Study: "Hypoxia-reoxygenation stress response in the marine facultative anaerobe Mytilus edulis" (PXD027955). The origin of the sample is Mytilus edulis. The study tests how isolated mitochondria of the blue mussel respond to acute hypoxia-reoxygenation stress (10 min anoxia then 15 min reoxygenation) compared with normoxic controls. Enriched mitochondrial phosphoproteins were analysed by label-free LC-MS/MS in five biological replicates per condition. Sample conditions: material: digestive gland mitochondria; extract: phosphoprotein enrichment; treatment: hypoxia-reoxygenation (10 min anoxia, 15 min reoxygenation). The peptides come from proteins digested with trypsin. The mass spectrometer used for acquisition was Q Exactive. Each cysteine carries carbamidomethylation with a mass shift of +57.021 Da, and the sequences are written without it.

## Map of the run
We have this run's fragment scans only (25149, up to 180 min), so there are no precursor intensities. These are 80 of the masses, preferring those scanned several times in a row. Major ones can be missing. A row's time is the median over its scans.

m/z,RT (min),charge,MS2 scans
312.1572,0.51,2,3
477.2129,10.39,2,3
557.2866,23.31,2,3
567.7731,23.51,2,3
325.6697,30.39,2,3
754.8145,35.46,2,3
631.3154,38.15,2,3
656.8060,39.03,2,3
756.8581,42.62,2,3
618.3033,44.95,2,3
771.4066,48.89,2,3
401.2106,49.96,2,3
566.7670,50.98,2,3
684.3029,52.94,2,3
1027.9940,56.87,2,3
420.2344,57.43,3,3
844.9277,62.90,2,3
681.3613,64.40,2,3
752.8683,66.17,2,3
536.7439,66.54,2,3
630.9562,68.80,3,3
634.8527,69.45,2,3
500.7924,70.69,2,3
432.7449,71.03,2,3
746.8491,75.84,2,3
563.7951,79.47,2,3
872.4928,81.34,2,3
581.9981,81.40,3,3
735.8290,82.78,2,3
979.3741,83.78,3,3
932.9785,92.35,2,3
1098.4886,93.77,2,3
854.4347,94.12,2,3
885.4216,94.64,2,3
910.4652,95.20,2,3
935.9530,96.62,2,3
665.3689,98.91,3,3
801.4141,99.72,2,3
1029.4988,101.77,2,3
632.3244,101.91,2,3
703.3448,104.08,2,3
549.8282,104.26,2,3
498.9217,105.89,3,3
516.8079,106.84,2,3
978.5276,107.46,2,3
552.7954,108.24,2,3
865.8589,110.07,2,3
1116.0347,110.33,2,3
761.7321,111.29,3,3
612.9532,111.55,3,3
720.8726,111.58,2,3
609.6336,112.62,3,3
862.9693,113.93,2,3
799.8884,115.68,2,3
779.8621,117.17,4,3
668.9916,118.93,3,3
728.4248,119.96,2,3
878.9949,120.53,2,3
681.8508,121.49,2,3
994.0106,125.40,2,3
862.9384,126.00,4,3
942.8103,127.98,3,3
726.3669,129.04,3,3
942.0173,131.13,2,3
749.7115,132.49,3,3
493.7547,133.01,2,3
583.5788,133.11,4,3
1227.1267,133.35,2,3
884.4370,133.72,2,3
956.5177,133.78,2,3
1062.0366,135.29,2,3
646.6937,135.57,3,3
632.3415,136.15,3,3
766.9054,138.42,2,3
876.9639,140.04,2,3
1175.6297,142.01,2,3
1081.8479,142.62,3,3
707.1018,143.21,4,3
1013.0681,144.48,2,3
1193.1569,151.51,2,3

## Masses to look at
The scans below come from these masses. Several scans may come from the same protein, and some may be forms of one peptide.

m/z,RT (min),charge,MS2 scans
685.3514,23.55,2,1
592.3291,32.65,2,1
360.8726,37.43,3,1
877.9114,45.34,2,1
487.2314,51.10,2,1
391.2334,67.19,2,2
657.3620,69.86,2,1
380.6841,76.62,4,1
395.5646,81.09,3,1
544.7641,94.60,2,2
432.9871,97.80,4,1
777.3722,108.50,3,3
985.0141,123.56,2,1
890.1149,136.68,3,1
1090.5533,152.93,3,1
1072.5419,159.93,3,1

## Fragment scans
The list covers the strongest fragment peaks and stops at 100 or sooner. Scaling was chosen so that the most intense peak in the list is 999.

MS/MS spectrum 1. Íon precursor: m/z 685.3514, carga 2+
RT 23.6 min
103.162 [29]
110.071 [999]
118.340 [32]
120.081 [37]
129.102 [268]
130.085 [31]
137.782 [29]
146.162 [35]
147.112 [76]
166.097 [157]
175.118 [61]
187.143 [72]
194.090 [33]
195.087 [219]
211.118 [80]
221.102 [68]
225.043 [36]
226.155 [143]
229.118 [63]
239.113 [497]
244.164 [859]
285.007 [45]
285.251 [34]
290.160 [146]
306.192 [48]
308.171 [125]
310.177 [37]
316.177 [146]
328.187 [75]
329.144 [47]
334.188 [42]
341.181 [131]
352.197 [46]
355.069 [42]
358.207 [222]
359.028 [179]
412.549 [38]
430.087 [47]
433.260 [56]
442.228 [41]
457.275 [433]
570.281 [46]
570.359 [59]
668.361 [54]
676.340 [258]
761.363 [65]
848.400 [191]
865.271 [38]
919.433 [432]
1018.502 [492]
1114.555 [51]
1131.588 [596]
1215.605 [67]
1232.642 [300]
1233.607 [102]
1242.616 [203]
Proposed peptide: HTIVASFNHSTR, 99%
Protein: EF-hand domain-containing protein (MEDL_53384, A0A8S3UAI9)
Ion assignments: 110.071 = immonium H | 120.081 = immonium F | 175.118 = y1 | 211.118 = a2 | 221.102 = b2-H2O | 239.113 = b2 | 334.188 = b3-H2O | 352.197 = b3 | 433.260 = b4-H2O | 676.340 = p-H2O(2+) | 761.363 = y6 | 848.400 = y7 | 919.433 = y8 | 1018.502 = y9 | 1114.555 = y10-NH3 | 1131.588 = y10 | 1215.605 = y11-NH3 | 1232.642 = y11

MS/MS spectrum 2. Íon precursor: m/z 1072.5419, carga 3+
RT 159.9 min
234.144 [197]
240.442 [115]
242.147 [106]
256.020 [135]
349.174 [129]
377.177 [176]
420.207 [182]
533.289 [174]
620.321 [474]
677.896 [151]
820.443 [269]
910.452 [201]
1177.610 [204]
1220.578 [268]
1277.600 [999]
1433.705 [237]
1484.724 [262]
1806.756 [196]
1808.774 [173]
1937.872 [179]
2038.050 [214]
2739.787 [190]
Proposed peptide: QLPTVLDGIVQLIQDEDCDLESLSLADSK at M+1, 90%
Protein: LRRC16 (MEDL_34273, A0A8S3SGV3)
Ion assignments: 234.144 = y2 | 242.147 = b2 | 349.174 = y3 | 420.207 = y4 | 533.289 = y5 | 620.321 = y6 | 820.443 = y8 | 1177.610 = y11 | 1806.756 = y16-H2O | 1937.872 = y17 | 2038.050 = b18

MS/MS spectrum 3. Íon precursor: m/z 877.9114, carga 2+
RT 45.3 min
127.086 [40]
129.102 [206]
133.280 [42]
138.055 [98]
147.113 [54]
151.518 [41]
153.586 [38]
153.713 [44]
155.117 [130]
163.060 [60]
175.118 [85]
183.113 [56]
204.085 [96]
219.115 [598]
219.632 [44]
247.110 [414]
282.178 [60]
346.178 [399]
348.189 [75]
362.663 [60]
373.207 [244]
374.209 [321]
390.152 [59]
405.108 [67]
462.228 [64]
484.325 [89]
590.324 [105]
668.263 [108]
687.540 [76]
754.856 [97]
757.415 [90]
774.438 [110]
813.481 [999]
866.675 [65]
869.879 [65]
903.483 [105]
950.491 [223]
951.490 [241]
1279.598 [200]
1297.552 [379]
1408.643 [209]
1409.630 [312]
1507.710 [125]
Proposed peptide: unidentified

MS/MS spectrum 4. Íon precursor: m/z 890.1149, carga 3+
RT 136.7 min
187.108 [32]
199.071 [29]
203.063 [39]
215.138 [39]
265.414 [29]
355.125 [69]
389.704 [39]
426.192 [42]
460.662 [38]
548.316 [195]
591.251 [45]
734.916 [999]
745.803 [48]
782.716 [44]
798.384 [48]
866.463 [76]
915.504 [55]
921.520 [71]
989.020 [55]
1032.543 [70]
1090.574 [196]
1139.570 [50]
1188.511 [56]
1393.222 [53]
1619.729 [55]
Proposed peptide: SDTSVDSFVFDPSVGVIRPDLYPR, 90%
Protein: SYT6 (MEDL_16513, A0A8S3QXT5)
Ion assignments: 187.108 = internal-SV | 203.063 = b2 | 548.316 = y4 | 734.916 = y13(2+) | 915.504 = y16(2+) | 989.020 = y17(2+) | 1032.543 = y18(2+) | 1139.570 = y20(2+)

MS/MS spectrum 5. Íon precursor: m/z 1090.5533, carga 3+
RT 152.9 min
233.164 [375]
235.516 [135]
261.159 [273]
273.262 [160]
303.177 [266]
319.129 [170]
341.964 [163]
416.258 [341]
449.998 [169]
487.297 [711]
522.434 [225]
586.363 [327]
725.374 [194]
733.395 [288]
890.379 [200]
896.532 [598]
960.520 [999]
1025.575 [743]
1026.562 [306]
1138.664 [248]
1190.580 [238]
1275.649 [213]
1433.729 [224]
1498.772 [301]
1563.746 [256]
Proposed peptide: FLGNPNNITHLDLSGIECALENLM[Oxidation]VALQR at M+1, 85%
Protein: LRRC16 (MEDL_34273, A0A8S3SGV3)
Ion assignments: 233.164 = a2 | 261.159 = b2 | 303.177 = y2 | 416.258 = y3 | 487.297 = y4 | 586.363 = y5 | 725.374 = b13(2+) | 733.395 = y6 | 896.532 = y8-CH4SO | 960.520 = y8 | 1025.575 = y9-CH4SO | 1433.729 = y12

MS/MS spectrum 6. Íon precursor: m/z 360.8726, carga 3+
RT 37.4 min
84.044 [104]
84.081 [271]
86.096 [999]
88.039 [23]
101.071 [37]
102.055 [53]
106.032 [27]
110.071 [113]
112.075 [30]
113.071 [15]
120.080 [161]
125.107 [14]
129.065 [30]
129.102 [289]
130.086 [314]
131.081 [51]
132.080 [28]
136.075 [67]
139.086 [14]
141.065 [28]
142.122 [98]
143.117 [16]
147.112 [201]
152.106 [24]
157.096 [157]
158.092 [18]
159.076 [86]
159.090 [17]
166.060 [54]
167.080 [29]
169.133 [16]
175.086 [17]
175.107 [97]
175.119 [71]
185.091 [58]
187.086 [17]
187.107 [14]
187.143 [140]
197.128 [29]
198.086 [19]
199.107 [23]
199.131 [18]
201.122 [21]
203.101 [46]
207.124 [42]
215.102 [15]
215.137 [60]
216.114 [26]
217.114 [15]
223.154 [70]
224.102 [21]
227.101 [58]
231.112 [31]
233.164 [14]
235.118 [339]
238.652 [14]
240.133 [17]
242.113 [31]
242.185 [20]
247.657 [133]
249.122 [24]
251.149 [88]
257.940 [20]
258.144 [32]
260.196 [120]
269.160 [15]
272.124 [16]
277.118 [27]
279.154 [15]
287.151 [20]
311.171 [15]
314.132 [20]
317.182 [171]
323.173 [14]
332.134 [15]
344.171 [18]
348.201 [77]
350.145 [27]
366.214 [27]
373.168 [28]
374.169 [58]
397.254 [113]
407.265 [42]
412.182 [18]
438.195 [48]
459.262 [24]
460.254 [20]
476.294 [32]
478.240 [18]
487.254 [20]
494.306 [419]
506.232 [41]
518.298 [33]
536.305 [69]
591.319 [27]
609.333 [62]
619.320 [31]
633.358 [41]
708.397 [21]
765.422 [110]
Proposed peptide: ITTGVDPHIK, 99%
Protein: a variant or close relative of EF-hand domain-containing protein (MEDL_53384, A0A8S3UAI9)
Ion assignments: 84.081 = immonium K-NH3 | 86.096 = immonium L/I | 88.039 = immonium D | 110.071 = immonium H | 129.102 = y1-H2O | 130.086 = y1-NH3 | 131.081 = internal-TG-CO | 141.065 = internal-TG-H2O | 147.112 = y1 | 157.096 = internal-GV | 159.076 = internal-TG | 175.107 = internal-TT-CO | 185.091 = internal-TT-H2O | 187.107 = internal-VD-CO | 187.143 = a2 | 197.128 = b2-H2O | 199.131 = y3(2+) | 203.101 = internal-TT | 207.124 = internal-PH-CO | 215.102 = internal-VD | 215.137 = b2 | 223.154 = internal-HI-CO | 235.118 = internal-PH | 240.133 = internal-TGV-H2O | 242.185 = y2-H2O | 247.657 = y4(2+) | 251.149 = internal-HI | 258.144 = internal-TGV | 260.196 = y2 | 272.124 = internal-GVD | 348.201 = internal-PHI | 350.145 = internal-DPH | 373.168 = internal-TGVD | 397.254 = y3 | 476.294 = y4-H2O | 494.306 = y4 | 591.319 = y5-H2O | 609.333 = y5 | 708.397 = y6 | 765.422 = y7

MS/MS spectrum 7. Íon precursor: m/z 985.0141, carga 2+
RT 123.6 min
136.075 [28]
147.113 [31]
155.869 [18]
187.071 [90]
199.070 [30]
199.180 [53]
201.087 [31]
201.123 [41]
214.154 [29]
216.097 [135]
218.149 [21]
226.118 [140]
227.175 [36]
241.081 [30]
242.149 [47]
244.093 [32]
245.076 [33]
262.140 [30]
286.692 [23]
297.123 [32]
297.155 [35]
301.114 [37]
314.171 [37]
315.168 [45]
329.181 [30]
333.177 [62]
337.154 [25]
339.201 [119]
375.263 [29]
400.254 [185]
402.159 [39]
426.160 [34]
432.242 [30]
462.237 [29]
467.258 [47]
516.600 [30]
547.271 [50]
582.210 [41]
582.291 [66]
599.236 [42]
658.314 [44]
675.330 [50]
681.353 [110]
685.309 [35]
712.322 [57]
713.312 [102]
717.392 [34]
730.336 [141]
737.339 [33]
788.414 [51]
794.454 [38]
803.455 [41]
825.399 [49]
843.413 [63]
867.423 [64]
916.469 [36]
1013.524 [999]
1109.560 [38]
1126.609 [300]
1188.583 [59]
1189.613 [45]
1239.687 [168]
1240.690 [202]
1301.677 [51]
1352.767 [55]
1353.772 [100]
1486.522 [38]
Proposed peptide: DANTSQLLLPQLQDVADK, 99%
Protein: LRRC16 (MEDL_34273, A0A8S3SGV3)
Ion assignments: 147.113 = y1 | 187.071 = b2 | 199.180 = internal-LL-CO | 214.154 = internal-QL-CO | 216.097 = internal-NT | 226.118 = internal-PQ | 227.175 = internal-LL | 242.149 = internal-QL | 244.093 = internal-QD | 262.140 = y2 | 301.114 = b3 | 315.168 = y3-H2O | 329.181 = internal-SQL | 333.177 = y3 | 339.201 = internal-LPQ | 402.159 = b4 | 432.242 = y4 | 467.258 = internal-PQLQ | 547.271 = y5 | 582.291 = internal-PQLQD | 599.236 = b6-H2O | 675.330 = y6 | 681.353 = internal-PQLQDV | 712.322 = b7-H2O | 713.312 = b7-NH3 | 730.336 = b7 | 788.414 = y7 | 843.413 = b8 | 916.469 = y8 | 1013.524 = y9 | 1126.609 = y10 | 1239.687 = y11 | 1240.690 = y11 iso1 | 1352.767 = y12

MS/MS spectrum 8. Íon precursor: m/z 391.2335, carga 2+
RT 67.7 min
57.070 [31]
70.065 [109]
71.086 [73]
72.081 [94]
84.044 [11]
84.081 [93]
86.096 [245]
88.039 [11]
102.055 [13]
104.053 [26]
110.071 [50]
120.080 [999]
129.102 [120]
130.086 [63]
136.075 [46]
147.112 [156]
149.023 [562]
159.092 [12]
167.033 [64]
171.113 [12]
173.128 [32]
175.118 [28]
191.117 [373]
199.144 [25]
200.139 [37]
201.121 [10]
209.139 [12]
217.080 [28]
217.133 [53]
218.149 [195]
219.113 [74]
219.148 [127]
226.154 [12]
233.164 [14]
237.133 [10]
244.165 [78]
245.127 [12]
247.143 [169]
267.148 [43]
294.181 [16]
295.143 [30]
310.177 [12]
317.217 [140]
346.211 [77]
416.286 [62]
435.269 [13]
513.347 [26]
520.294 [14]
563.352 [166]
Proposed peptide: AFFVVAK, 99%
Protein: ARHGEF12 (MEDL_16250, A0A8S3R9B0)
Ion assignments: 72.081 = immonium V | 84.081 = immonium K-NH3 | 120.080 = immonium F | 129.102 = y1-H2O | 130.086 = y1-NH3 | 147.112 = y1 | 171.113 = internal-VA | 191.117 = a2 | 199.144 = internal-VV | 200.139 = y2-H2O | 201.121 = y2-NH3 | 218.149 = y2 | 219.113 = b2 | 219.148 = internal-FV-CO | 247.143 = internal-FV | 267.148 = internal-FF-CO | 295.143 = internal-FF | 317.217 = y3 | 346.211 = internal-FVV | 416.286 = y4 | 563.352 = y5

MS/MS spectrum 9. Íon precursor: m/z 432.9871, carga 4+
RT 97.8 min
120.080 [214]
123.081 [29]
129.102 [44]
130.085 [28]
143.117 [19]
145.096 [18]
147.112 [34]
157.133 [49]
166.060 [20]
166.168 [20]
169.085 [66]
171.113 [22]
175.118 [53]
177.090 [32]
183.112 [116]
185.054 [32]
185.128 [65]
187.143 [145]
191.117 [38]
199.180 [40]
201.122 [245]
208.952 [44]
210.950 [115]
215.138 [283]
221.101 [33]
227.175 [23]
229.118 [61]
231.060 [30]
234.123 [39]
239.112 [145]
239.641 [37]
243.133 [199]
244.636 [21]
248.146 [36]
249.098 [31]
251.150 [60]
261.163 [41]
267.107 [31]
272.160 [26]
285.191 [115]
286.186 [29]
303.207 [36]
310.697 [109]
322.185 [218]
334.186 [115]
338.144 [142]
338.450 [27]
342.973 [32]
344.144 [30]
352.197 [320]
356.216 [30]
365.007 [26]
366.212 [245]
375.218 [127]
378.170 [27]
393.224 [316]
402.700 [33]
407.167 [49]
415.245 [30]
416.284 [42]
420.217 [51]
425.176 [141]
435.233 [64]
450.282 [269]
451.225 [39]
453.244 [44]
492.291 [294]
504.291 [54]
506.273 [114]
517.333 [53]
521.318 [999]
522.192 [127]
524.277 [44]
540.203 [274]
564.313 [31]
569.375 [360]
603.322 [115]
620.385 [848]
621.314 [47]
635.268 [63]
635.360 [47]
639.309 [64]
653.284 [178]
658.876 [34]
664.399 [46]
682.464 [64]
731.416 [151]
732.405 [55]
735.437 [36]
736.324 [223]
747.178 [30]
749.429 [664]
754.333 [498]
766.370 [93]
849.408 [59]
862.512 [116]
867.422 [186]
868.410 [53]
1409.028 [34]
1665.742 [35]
Proposed peptide: TIHTADDLLEVAFRK, 99%
Protein: EF-hand domain-containing protein (MEDL_53384, A0A8S3UAI9)
Ion assignments: 120.080 = immonium F | 129.102 = y1-H2O | 130.085 = y1-NH3 | 143.117 = internal-VA-CO | 147.112 = y1 | 171.113 = internal-VA | 187.143 = a2 | 199.180 = internal-LL-CO | 201.122 = internal-DL-CO | 215.138 = b2 | 221.101 = internal-HT-H2O | 227.175 = internal-LL | 229.118 = internal-DL | 231.060 = internal-DD | 239.112 = internal-HT | 243.133 = internal-LE | 251.150 = internal-IH | 261.163 = y4(2+) | 286.186 = y2-NH3 | 310.697 = y5(2+) | 334.186 = b3-H2O | 344.144 = internal-DDL | 352.197 = b3 | 356.216 = internal-LLE | 366.212 = y6-H2O(2+) | 375.218 = y6(2+) | 425.176 = internal-HTAD | 435.233 = b4-H2O | 450.282 = y3 | 453.244 = b4 | 504.291 = y4-NH3 | 506.273 = b5-H2O | 521.318 = y4 | 524.277 = b5 | 603.322 = y10(2+) | 620.385 = y5 | 639.309 = b6 | 731.416 = y6-H2O | 732.405 = y6-NH3 | 736.324 = b7-H2O | 749.429 = y6 | 754.333 = b7 | 849.408 = b8-H2O | 862.512 = y7 | 867.422 = b8

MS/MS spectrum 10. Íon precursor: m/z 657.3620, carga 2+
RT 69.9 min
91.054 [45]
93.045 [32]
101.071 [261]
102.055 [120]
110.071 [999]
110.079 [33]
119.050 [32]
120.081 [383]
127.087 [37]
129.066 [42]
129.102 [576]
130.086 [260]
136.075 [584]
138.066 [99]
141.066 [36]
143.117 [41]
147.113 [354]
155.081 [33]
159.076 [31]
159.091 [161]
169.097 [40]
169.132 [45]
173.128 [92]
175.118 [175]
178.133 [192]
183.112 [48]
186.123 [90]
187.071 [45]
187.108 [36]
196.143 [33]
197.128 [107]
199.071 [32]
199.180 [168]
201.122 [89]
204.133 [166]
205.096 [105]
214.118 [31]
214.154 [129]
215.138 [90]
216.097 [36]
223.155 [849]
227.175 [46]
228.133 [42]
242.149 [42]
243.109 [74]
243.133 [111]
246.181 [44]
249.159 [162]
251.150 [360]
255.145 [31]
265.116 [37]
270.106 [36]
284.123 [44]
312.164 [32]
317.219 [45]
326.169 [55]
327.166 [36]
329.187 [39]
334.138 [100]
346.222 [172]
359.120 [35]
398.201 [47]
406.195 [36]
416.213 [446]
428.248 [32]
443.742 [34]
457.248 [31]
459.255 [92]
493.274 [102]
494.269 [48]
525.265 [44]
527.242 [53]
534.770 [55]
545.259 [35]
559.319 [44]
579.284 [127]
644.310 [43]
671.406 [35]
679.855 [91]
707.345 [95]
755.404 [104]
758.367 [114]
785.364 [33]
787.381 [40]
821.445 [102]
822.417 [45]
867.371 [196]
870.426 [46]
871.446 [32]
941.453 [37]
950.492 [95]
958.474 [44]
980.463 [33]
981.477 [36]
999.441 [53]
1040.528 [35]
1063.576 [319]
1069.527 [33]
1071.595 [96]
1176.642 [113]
Proposed peptide: HILEYVNQAVK, 99%
Protein: ARHGEF12 (MEDL_16250, A0A8S3R9B0)
Ion assignments: 101.071 = immonium Q | 102.055 = immonium E | 110.071 = immonium H | 129.102 = y1-H2O | 130.086 = y1-NH3 | 136.075 = immonium Y | 147.113 = y1 | 186.123 = internal-VN-CO | 199.180 = internal-IL-CO | 214.118 = internal-VN | 215.138 = internal-LE-CO | 223.155 = a2 | 227.175 = internal-IL | 243.109 = internal-NQ | 243.133 = internal-LE | 246.181 = y2 | 251.150 = b2 | 317.219 = y3 | 346.222 = b3-H2O | 406.195 = internal-LEY | 428.248 = y4-NH3 | 493.274 = b4 | 534.770 = b9(2+) | 559.319 = y5 | 755.404 = b6 | 821.445 = y7 | 950.492 = y8 | 1063.576 = y9 | 1176.642 = y10

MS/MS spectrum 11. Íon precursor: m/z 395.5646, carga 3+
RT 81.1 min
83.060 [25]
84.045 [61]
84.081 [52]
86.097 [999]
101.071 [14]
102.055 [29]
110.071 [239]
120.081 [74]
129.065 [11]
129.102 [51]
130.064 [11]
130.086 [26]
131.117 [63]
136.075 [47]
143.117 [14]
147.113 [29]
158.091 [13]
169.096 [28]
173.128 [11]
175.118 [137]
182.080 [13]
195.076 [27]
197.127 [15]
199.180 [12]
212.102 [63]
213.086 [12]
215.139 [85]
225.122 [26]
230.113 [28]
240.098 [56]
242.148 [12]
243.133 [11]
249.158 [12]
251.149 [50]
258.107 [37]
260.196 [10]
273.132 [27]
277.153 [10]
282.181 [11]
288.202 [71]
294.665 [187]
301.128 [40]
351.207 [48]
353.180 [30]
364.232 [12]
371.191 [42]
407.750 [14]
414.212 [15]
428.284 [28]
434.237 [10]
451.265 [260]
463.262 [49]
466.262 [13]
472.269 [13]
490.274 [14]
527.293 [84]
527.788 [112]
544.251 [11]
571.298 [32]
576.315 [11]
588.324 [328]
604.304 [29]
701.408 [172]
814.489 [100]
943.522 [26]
Proposed peptide: ELQLLDAARR, 95%
Protein: TBC1 domain family member 31 (MEDL_61076, A0A8S3V459)
Ion assignments: 84.045 = immonium E-H2O | 86.097 = immonium L/I | 101.071 = immonium Q | 102.055 = a1 | 158.091 = y1-NH3 | 175.118 = y1 | 215.139 = a2 | 225.122 = b2-H2O | 242.148 = internal-LQ | 243.133 = b2 | 258.107 = internal-DAA | 294.665 = y5(2+) | 351.207 = y6(2+) | 353.180 = b3-H2O | 371.191 = b3 | 407.750 = y7(2+) | 414.212 = internal-DAAR | 463.262 = y8-NH3(2+) | 466.262 = b4-H2O | 571.298 = y5-NH3 | 588.324 = y5 | 701.408 = y6 | 814.489 = y7

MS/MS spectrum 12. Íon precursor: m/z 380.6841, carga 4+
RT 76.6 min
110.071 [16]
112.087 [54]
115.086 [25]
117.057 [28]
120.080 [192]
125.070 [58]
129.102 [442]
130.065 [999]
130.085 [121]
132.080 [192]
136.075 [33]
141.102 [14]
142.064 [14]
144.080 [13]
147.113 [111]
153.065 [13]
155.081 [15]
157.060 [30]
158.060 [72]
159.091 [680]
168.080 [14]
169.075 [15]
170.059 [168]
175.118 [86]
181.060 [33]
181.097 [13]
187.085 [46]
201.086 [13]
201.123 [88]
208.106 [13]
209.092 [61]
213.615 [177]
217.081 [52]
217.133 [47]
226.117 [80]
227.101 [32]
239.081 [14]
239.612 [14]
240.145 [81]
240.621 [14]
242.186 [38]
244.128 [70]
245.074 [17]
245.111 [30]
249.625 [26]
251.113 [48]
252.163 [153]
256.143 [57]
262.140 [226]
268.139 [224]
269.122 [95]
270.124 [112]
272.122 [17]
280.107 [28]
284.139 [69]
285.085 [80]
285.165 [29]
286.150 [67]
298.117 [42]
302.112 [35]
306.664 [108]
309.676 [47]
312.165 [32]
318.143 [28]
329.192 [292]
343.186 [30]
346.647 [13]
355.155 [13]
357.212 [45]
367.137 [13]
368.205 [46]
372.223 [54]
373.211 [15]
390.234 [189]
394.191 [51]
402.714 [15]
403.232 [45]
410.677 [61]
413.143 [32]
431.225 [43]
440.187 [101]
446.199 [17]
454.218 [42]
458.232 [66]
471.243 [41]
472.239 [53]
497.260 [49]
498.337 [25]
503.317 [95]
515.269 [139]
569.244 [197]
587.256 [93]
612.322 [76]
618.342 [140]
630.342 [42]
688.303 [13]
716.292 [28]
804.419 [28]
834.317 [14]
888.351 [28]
Proposed peptide: ERWDEWDLKDK, 99%
Protein: EF-hand domain-containing protein (MEDL_53384, A0A8S3UAI9)
Ion assignments: 112.087 = immonium R-NH3 | 129.102 = y1-H2O | 130.085 = y1-NH3 | 147.113 = y1 | 159.091 = immonium W | 244.128 = y2-H2O | 245.111 = y2-NH3 | 252.163 = y4(2+) | 262.140 = y2 | 268.139 = b2-H2O | 269.122 = b2-NH3 | 286.150 = b2 | 309.676 = y5(2+) | 357.212 = internal-DLK | 372.223 = y3-H2O | 373.211 = y3-NH3 | 390.234 = y3 | 402.714 = y6(2+) | 454.218 = b3-H2O | 458.232 = y7-H2O(2+) | 472.239 = internal-DLKD | 503.317 = y4 | 569.244 = b4-H2O | 587.256 = b4 | 618.342 = y5 | 688.303 = a5 | 716.292 = b5 | 804.419 = y6

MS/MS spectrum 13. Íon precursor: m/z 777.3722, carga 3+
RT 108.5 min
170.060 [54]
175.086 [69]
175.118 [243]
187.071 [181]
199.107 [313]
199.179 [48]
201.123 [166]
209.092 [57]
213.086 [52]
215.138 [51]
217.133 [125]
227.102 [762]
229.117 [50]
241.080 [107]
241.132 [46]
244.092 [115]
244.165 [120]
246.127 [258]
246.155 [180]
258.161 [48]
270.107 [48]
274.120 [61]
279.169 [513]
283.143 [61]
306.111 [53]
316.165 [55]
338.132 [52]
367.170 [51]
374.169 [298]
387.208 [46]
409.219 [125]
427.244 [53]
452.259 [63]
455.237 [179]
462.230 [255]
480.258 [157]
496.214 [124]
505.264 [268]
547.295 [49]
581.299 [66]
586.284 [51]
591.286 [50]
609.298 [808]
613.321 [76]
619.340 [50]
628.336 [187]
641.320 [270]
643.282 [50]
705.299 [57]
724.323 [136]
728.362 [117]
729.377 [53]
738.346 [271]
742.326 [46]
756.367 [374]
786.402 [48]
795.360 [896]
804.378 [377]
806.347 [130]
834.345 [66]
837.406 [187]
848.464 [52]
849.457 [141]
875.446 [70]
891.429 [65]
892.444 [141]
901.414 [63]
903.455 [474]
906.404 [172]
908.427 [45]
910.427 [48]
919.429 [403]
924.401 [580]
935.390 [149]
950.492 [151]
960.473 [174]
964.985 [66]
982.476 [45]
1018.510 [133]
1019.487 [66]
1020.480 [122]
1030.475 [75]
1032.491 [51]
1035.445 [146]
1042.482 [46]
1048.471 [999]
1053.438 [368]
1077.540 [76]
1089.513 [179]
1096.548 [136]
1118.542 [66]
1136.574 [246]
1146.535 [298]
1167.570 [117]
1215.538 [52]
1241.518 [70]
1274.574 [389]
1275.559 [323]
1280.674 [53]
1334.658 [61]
Proposed peptide: not identified

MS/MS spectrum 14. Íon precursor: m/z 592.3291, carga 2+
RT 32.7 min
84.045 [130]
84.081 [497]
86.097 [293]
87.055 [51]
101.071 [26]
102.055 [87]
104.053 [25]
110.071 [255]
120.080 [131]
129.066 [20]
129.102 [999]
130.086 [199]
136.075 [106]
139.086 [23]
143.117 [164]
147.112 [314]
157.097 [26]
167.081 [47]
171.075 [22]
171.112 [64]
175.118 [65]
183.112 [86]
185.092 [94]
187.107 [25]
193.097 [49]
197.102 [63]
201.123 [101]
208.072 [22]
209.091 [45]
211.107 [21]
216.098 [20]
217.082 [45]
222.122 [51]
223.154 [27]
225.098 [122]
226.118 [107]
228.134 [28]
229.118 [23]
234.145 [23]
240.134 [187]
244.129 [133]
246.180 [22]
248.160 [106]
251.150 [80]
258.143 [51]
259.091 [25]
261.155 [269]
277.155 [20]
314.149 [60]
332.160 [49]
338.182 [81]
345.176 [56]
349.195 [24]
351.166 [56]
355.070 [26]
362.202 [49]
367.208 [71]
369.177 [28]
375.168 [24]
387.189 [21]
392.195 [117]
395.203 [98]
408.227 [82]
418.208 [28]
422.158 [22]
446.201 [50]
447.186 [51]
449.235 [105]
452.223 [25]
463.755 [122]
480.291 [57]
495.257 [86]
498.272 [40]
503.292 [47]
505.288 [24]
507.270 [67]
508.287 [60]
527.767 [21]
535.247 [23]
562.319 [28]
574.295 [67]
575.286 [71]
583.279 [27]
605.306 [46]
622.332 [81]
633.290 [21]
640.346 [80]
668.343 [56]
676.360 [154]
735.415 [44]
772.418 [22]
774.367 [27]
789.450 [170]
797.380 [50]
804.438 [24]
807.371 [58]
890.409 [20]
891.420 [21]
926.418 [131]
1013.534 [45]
Proposed peptide: GLSHLNISNTK, 90%
Protein: LRRC16 (MEDL_34273, A0A8S3SGV3)
Ion assignments: 84.081 = immonium K-NH3 | 86.097 = immonium L/I | 87.055 = immonium N | 110.071 = immonium H | 129.102 = y1-H2O | 130.086 = y1-NH3 | 143.117 = a2 | 147.112 = y1 | 171.112 = b2 | 240.134 = b3-H2O | 248.160 = y2 | 258.143 = b3 | 338.182 = internal-LSH | 345.176 = y3-NH3 | 362.202 = y3 | 367.208 = a4 | 395.203 = b4 | 449.235 = y4 | 452.223 = internal-SHLN | 463.755 = y8(2+) | 480.291 = a5 | 507.270 = y9(2+) | 508.287 = b5 | 562.319 = y5 | 605.306 = b6-NH3 | 622.332 = b6 | 676.360 = y6 | 735.415 = b7 | 772.418 = y7-NH3 | 789.450 = y7 | 804.438 = b8-H2O | 1013.534 = y9

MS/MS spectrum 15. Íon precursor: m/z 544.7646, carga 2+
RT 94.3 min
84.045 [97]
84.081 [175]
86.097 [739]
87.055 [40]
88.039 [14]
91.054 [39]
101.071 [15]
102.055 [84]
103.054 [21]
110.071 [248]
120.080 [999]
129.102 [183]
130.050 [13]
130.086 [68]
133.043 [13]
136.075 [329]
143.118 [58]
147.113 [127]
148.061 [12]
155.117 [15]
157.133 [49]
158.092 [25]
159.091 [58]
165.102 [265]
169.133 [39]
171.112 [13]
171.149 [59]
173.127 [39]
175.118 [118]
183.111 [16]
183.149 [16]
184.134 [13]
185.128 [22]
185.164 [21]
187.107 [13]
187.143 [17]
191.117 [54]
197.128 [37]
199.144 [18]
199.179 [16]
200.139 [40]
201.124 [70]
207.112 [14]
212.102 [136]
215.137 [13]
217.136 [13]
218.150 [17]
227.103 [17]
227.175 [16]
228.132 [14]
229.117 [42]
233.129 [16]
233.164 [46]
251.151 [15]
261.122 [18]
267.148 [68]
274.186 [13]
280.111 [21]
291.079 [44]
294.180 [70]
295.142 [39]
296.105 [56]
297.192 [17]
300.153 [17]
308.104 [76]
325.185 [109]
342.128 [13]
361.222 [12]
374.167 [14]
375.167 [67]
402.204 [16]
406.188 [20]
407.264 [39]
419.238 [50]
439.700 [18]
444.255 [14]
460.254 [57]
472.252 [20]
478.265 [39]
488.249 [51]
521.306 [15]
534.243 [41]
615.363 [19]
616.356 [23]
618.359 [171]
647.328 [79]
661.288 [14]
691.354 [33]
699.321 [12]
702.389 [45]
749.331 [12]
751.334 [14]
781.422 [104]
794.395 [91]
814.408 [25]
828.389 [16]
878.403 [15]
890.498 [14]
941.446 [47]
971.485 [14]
Proposed peptide: FCYPNIFK, 99%
Protein: MTCH (MEDL_12121, A0A8S3QQS7)
Ion assignments: 84.081 = immonium K-NH3 | 86.097 = immonium L/I | 87.055 = immonium N | 120.080 = immonium F | 129.102 = y1-H2O | 130.086 = y1-NH3 | 133.043 = immonium C(cam) | 136.075 = immonium Y | 147.113 = y1 | 200.139 = internal-NI-CO | 212.102 = internal-PN | 228.132 = internal-NI | 233.129 = internal-YP-CO | 261.122 = internal-YP | 280.111 = a2 | 294.180 = y2 | 308.104 = b2 | 325.185 = internal-PNI | 375.167 = internal-YPN | 407.264 = y3 | 472.252 = internal-PNIF | 488.249 = internal-YPNI | 521.306 = y4 | 618.359 = y5 | 781.422 = y6 | 941.446 = y7

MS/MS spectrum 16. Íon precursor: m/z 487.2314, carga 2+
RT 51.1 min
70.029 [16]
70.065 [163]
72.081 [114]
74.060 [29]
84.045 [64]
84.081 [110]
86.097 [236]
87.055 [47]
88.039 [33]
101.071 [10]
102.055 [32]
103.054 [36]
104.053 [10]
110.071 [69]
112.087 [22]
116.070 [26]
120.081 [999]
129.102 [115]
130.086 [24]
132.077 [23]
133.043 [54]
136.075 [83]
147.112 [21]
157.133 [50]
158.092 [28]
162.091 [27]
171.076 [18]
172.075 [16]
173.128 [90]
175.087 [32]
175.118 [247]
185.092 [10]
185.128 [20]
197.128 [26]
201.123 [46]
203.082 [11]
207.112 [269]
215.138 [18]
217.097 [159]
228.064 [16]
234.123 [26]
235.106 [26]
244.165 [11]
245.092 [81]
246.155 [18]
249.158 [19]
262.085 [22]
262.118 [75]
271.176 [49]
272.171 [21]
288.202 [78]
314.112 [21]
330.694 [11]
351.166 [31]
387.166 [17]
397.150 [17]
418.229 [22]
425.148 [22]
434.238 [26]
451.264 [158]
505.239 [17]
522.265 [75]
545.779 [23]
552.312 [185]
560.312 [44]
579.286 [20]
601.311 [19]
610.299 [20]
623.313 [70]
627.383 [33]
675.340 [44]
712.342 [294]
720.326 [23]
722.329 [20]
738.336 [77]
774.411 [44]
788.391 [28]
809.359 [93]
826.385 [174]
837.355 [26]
Proposed peptide: FNCTYLR, 99%
Protein: EF-hand domain-containing protein (MEDL_53384, A0A8S3UAI9)
Ion assignments: 74.060 = immonium T | 86.097 = immonium L/I | 87.055 = immonium N | 112.087 = immonium R-NH3 | 120.081 = immonium F | 133.043 = immonium C(cam) | 136.075 = immonium Y | 158.092 = y1-NH3 | 175.118 = y1 | 234.123 = a2 | 245.092 = b2-NH3 | 262.085 = internal-CT | 262.118 = b2 | 271.176 = y2-NH3 | 288.202 = y2 | 425.148 = internal-CTY | 434.238 = y3-NH3 | 451.264 = y3 | 552.312 = y4 | 712.342 = y5 | 809.359 = y6-NH3 | 826.385 = y6

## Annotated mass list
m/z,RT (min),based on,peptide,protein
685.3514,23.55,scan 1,HTIVASFNHSTR,EF-hand domain-containing protein (A0A8S3UAI9)
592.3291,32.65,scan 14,GLSHLNISNTK,LRRC16 (A0A8S3SGV3)
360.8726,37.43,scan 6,ITTGVDPHIK,a variant or close relative of EF-hand domain-containing protein (A0A8S3UAI9)
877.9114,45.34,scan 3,unknown,-
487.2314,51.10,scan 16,FNCTYLR,EF-hand domain-containing protein (A0A8S3UAI9)
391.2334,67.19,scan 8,AFFVVAK,ARHGEF12 (A0A8S3R9B0)
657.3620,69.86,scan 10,HILEYVNQAVK,ARHGEF12 (A0A8S3R9B0)
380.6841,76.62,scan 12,ERWDEWDLKDK,EF-hand domain-containing protein (A0A8S3UAI9)
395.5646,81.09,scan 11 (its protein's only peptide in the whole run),ELQLLDAARR,TBC1 domain family member 31 (A0A8S3V459) (rests on one peptide)
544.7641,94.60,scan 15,FCYPNIFK,MTCH (A0A8S3QQS7)
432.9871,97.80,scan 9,TIHTADDLLEVAFRK,EF-hand domain-containing protein (A0A8S3UAI9)
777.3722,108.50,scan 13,unknown,-
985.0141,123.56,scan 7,DANTSQLLLPQLQDVADK,LRRC16 (A0A8S3SGV3)
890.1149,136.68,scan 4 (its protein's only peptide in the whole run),SDTSVDSFVFDPSVGVIRPDLYPR,SYT6 (A0A8S3QXT5) (rests on one peptide)
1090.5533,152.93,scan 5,FLGNPNNITHLDLSGIECALENLM[Oxidation]VALQR at M+1,LRRC16 (A0A8S3SGV3)
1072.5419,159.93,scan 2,QLPTVLDGIVQLIQDEDCDLESLSLADSK at M+1,LRRC16 (A0A8S3SGV3)

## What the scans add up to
- Scans 1, 6, 9, 12 and 16: 5 peptides of EF-hand domain-containing protein (MEDL_53384, A0A8S3UAI9) or of its close relatives.
- Scans 2, 5, 7 and 14: 4 peptides of LRRC16 (MEDL_34273, A0A8S3SGV3). These scans cover residues 248-258, 302-330, 469-497 and 665-682 of its 1363 residues.
- Scans 8 and 10: 2 peptides of ARHGEF12 (MEDL_16250, A0A8S3R9B0). These scans cover residues 1066-1076 and 1196-1202 of its 1757 residues.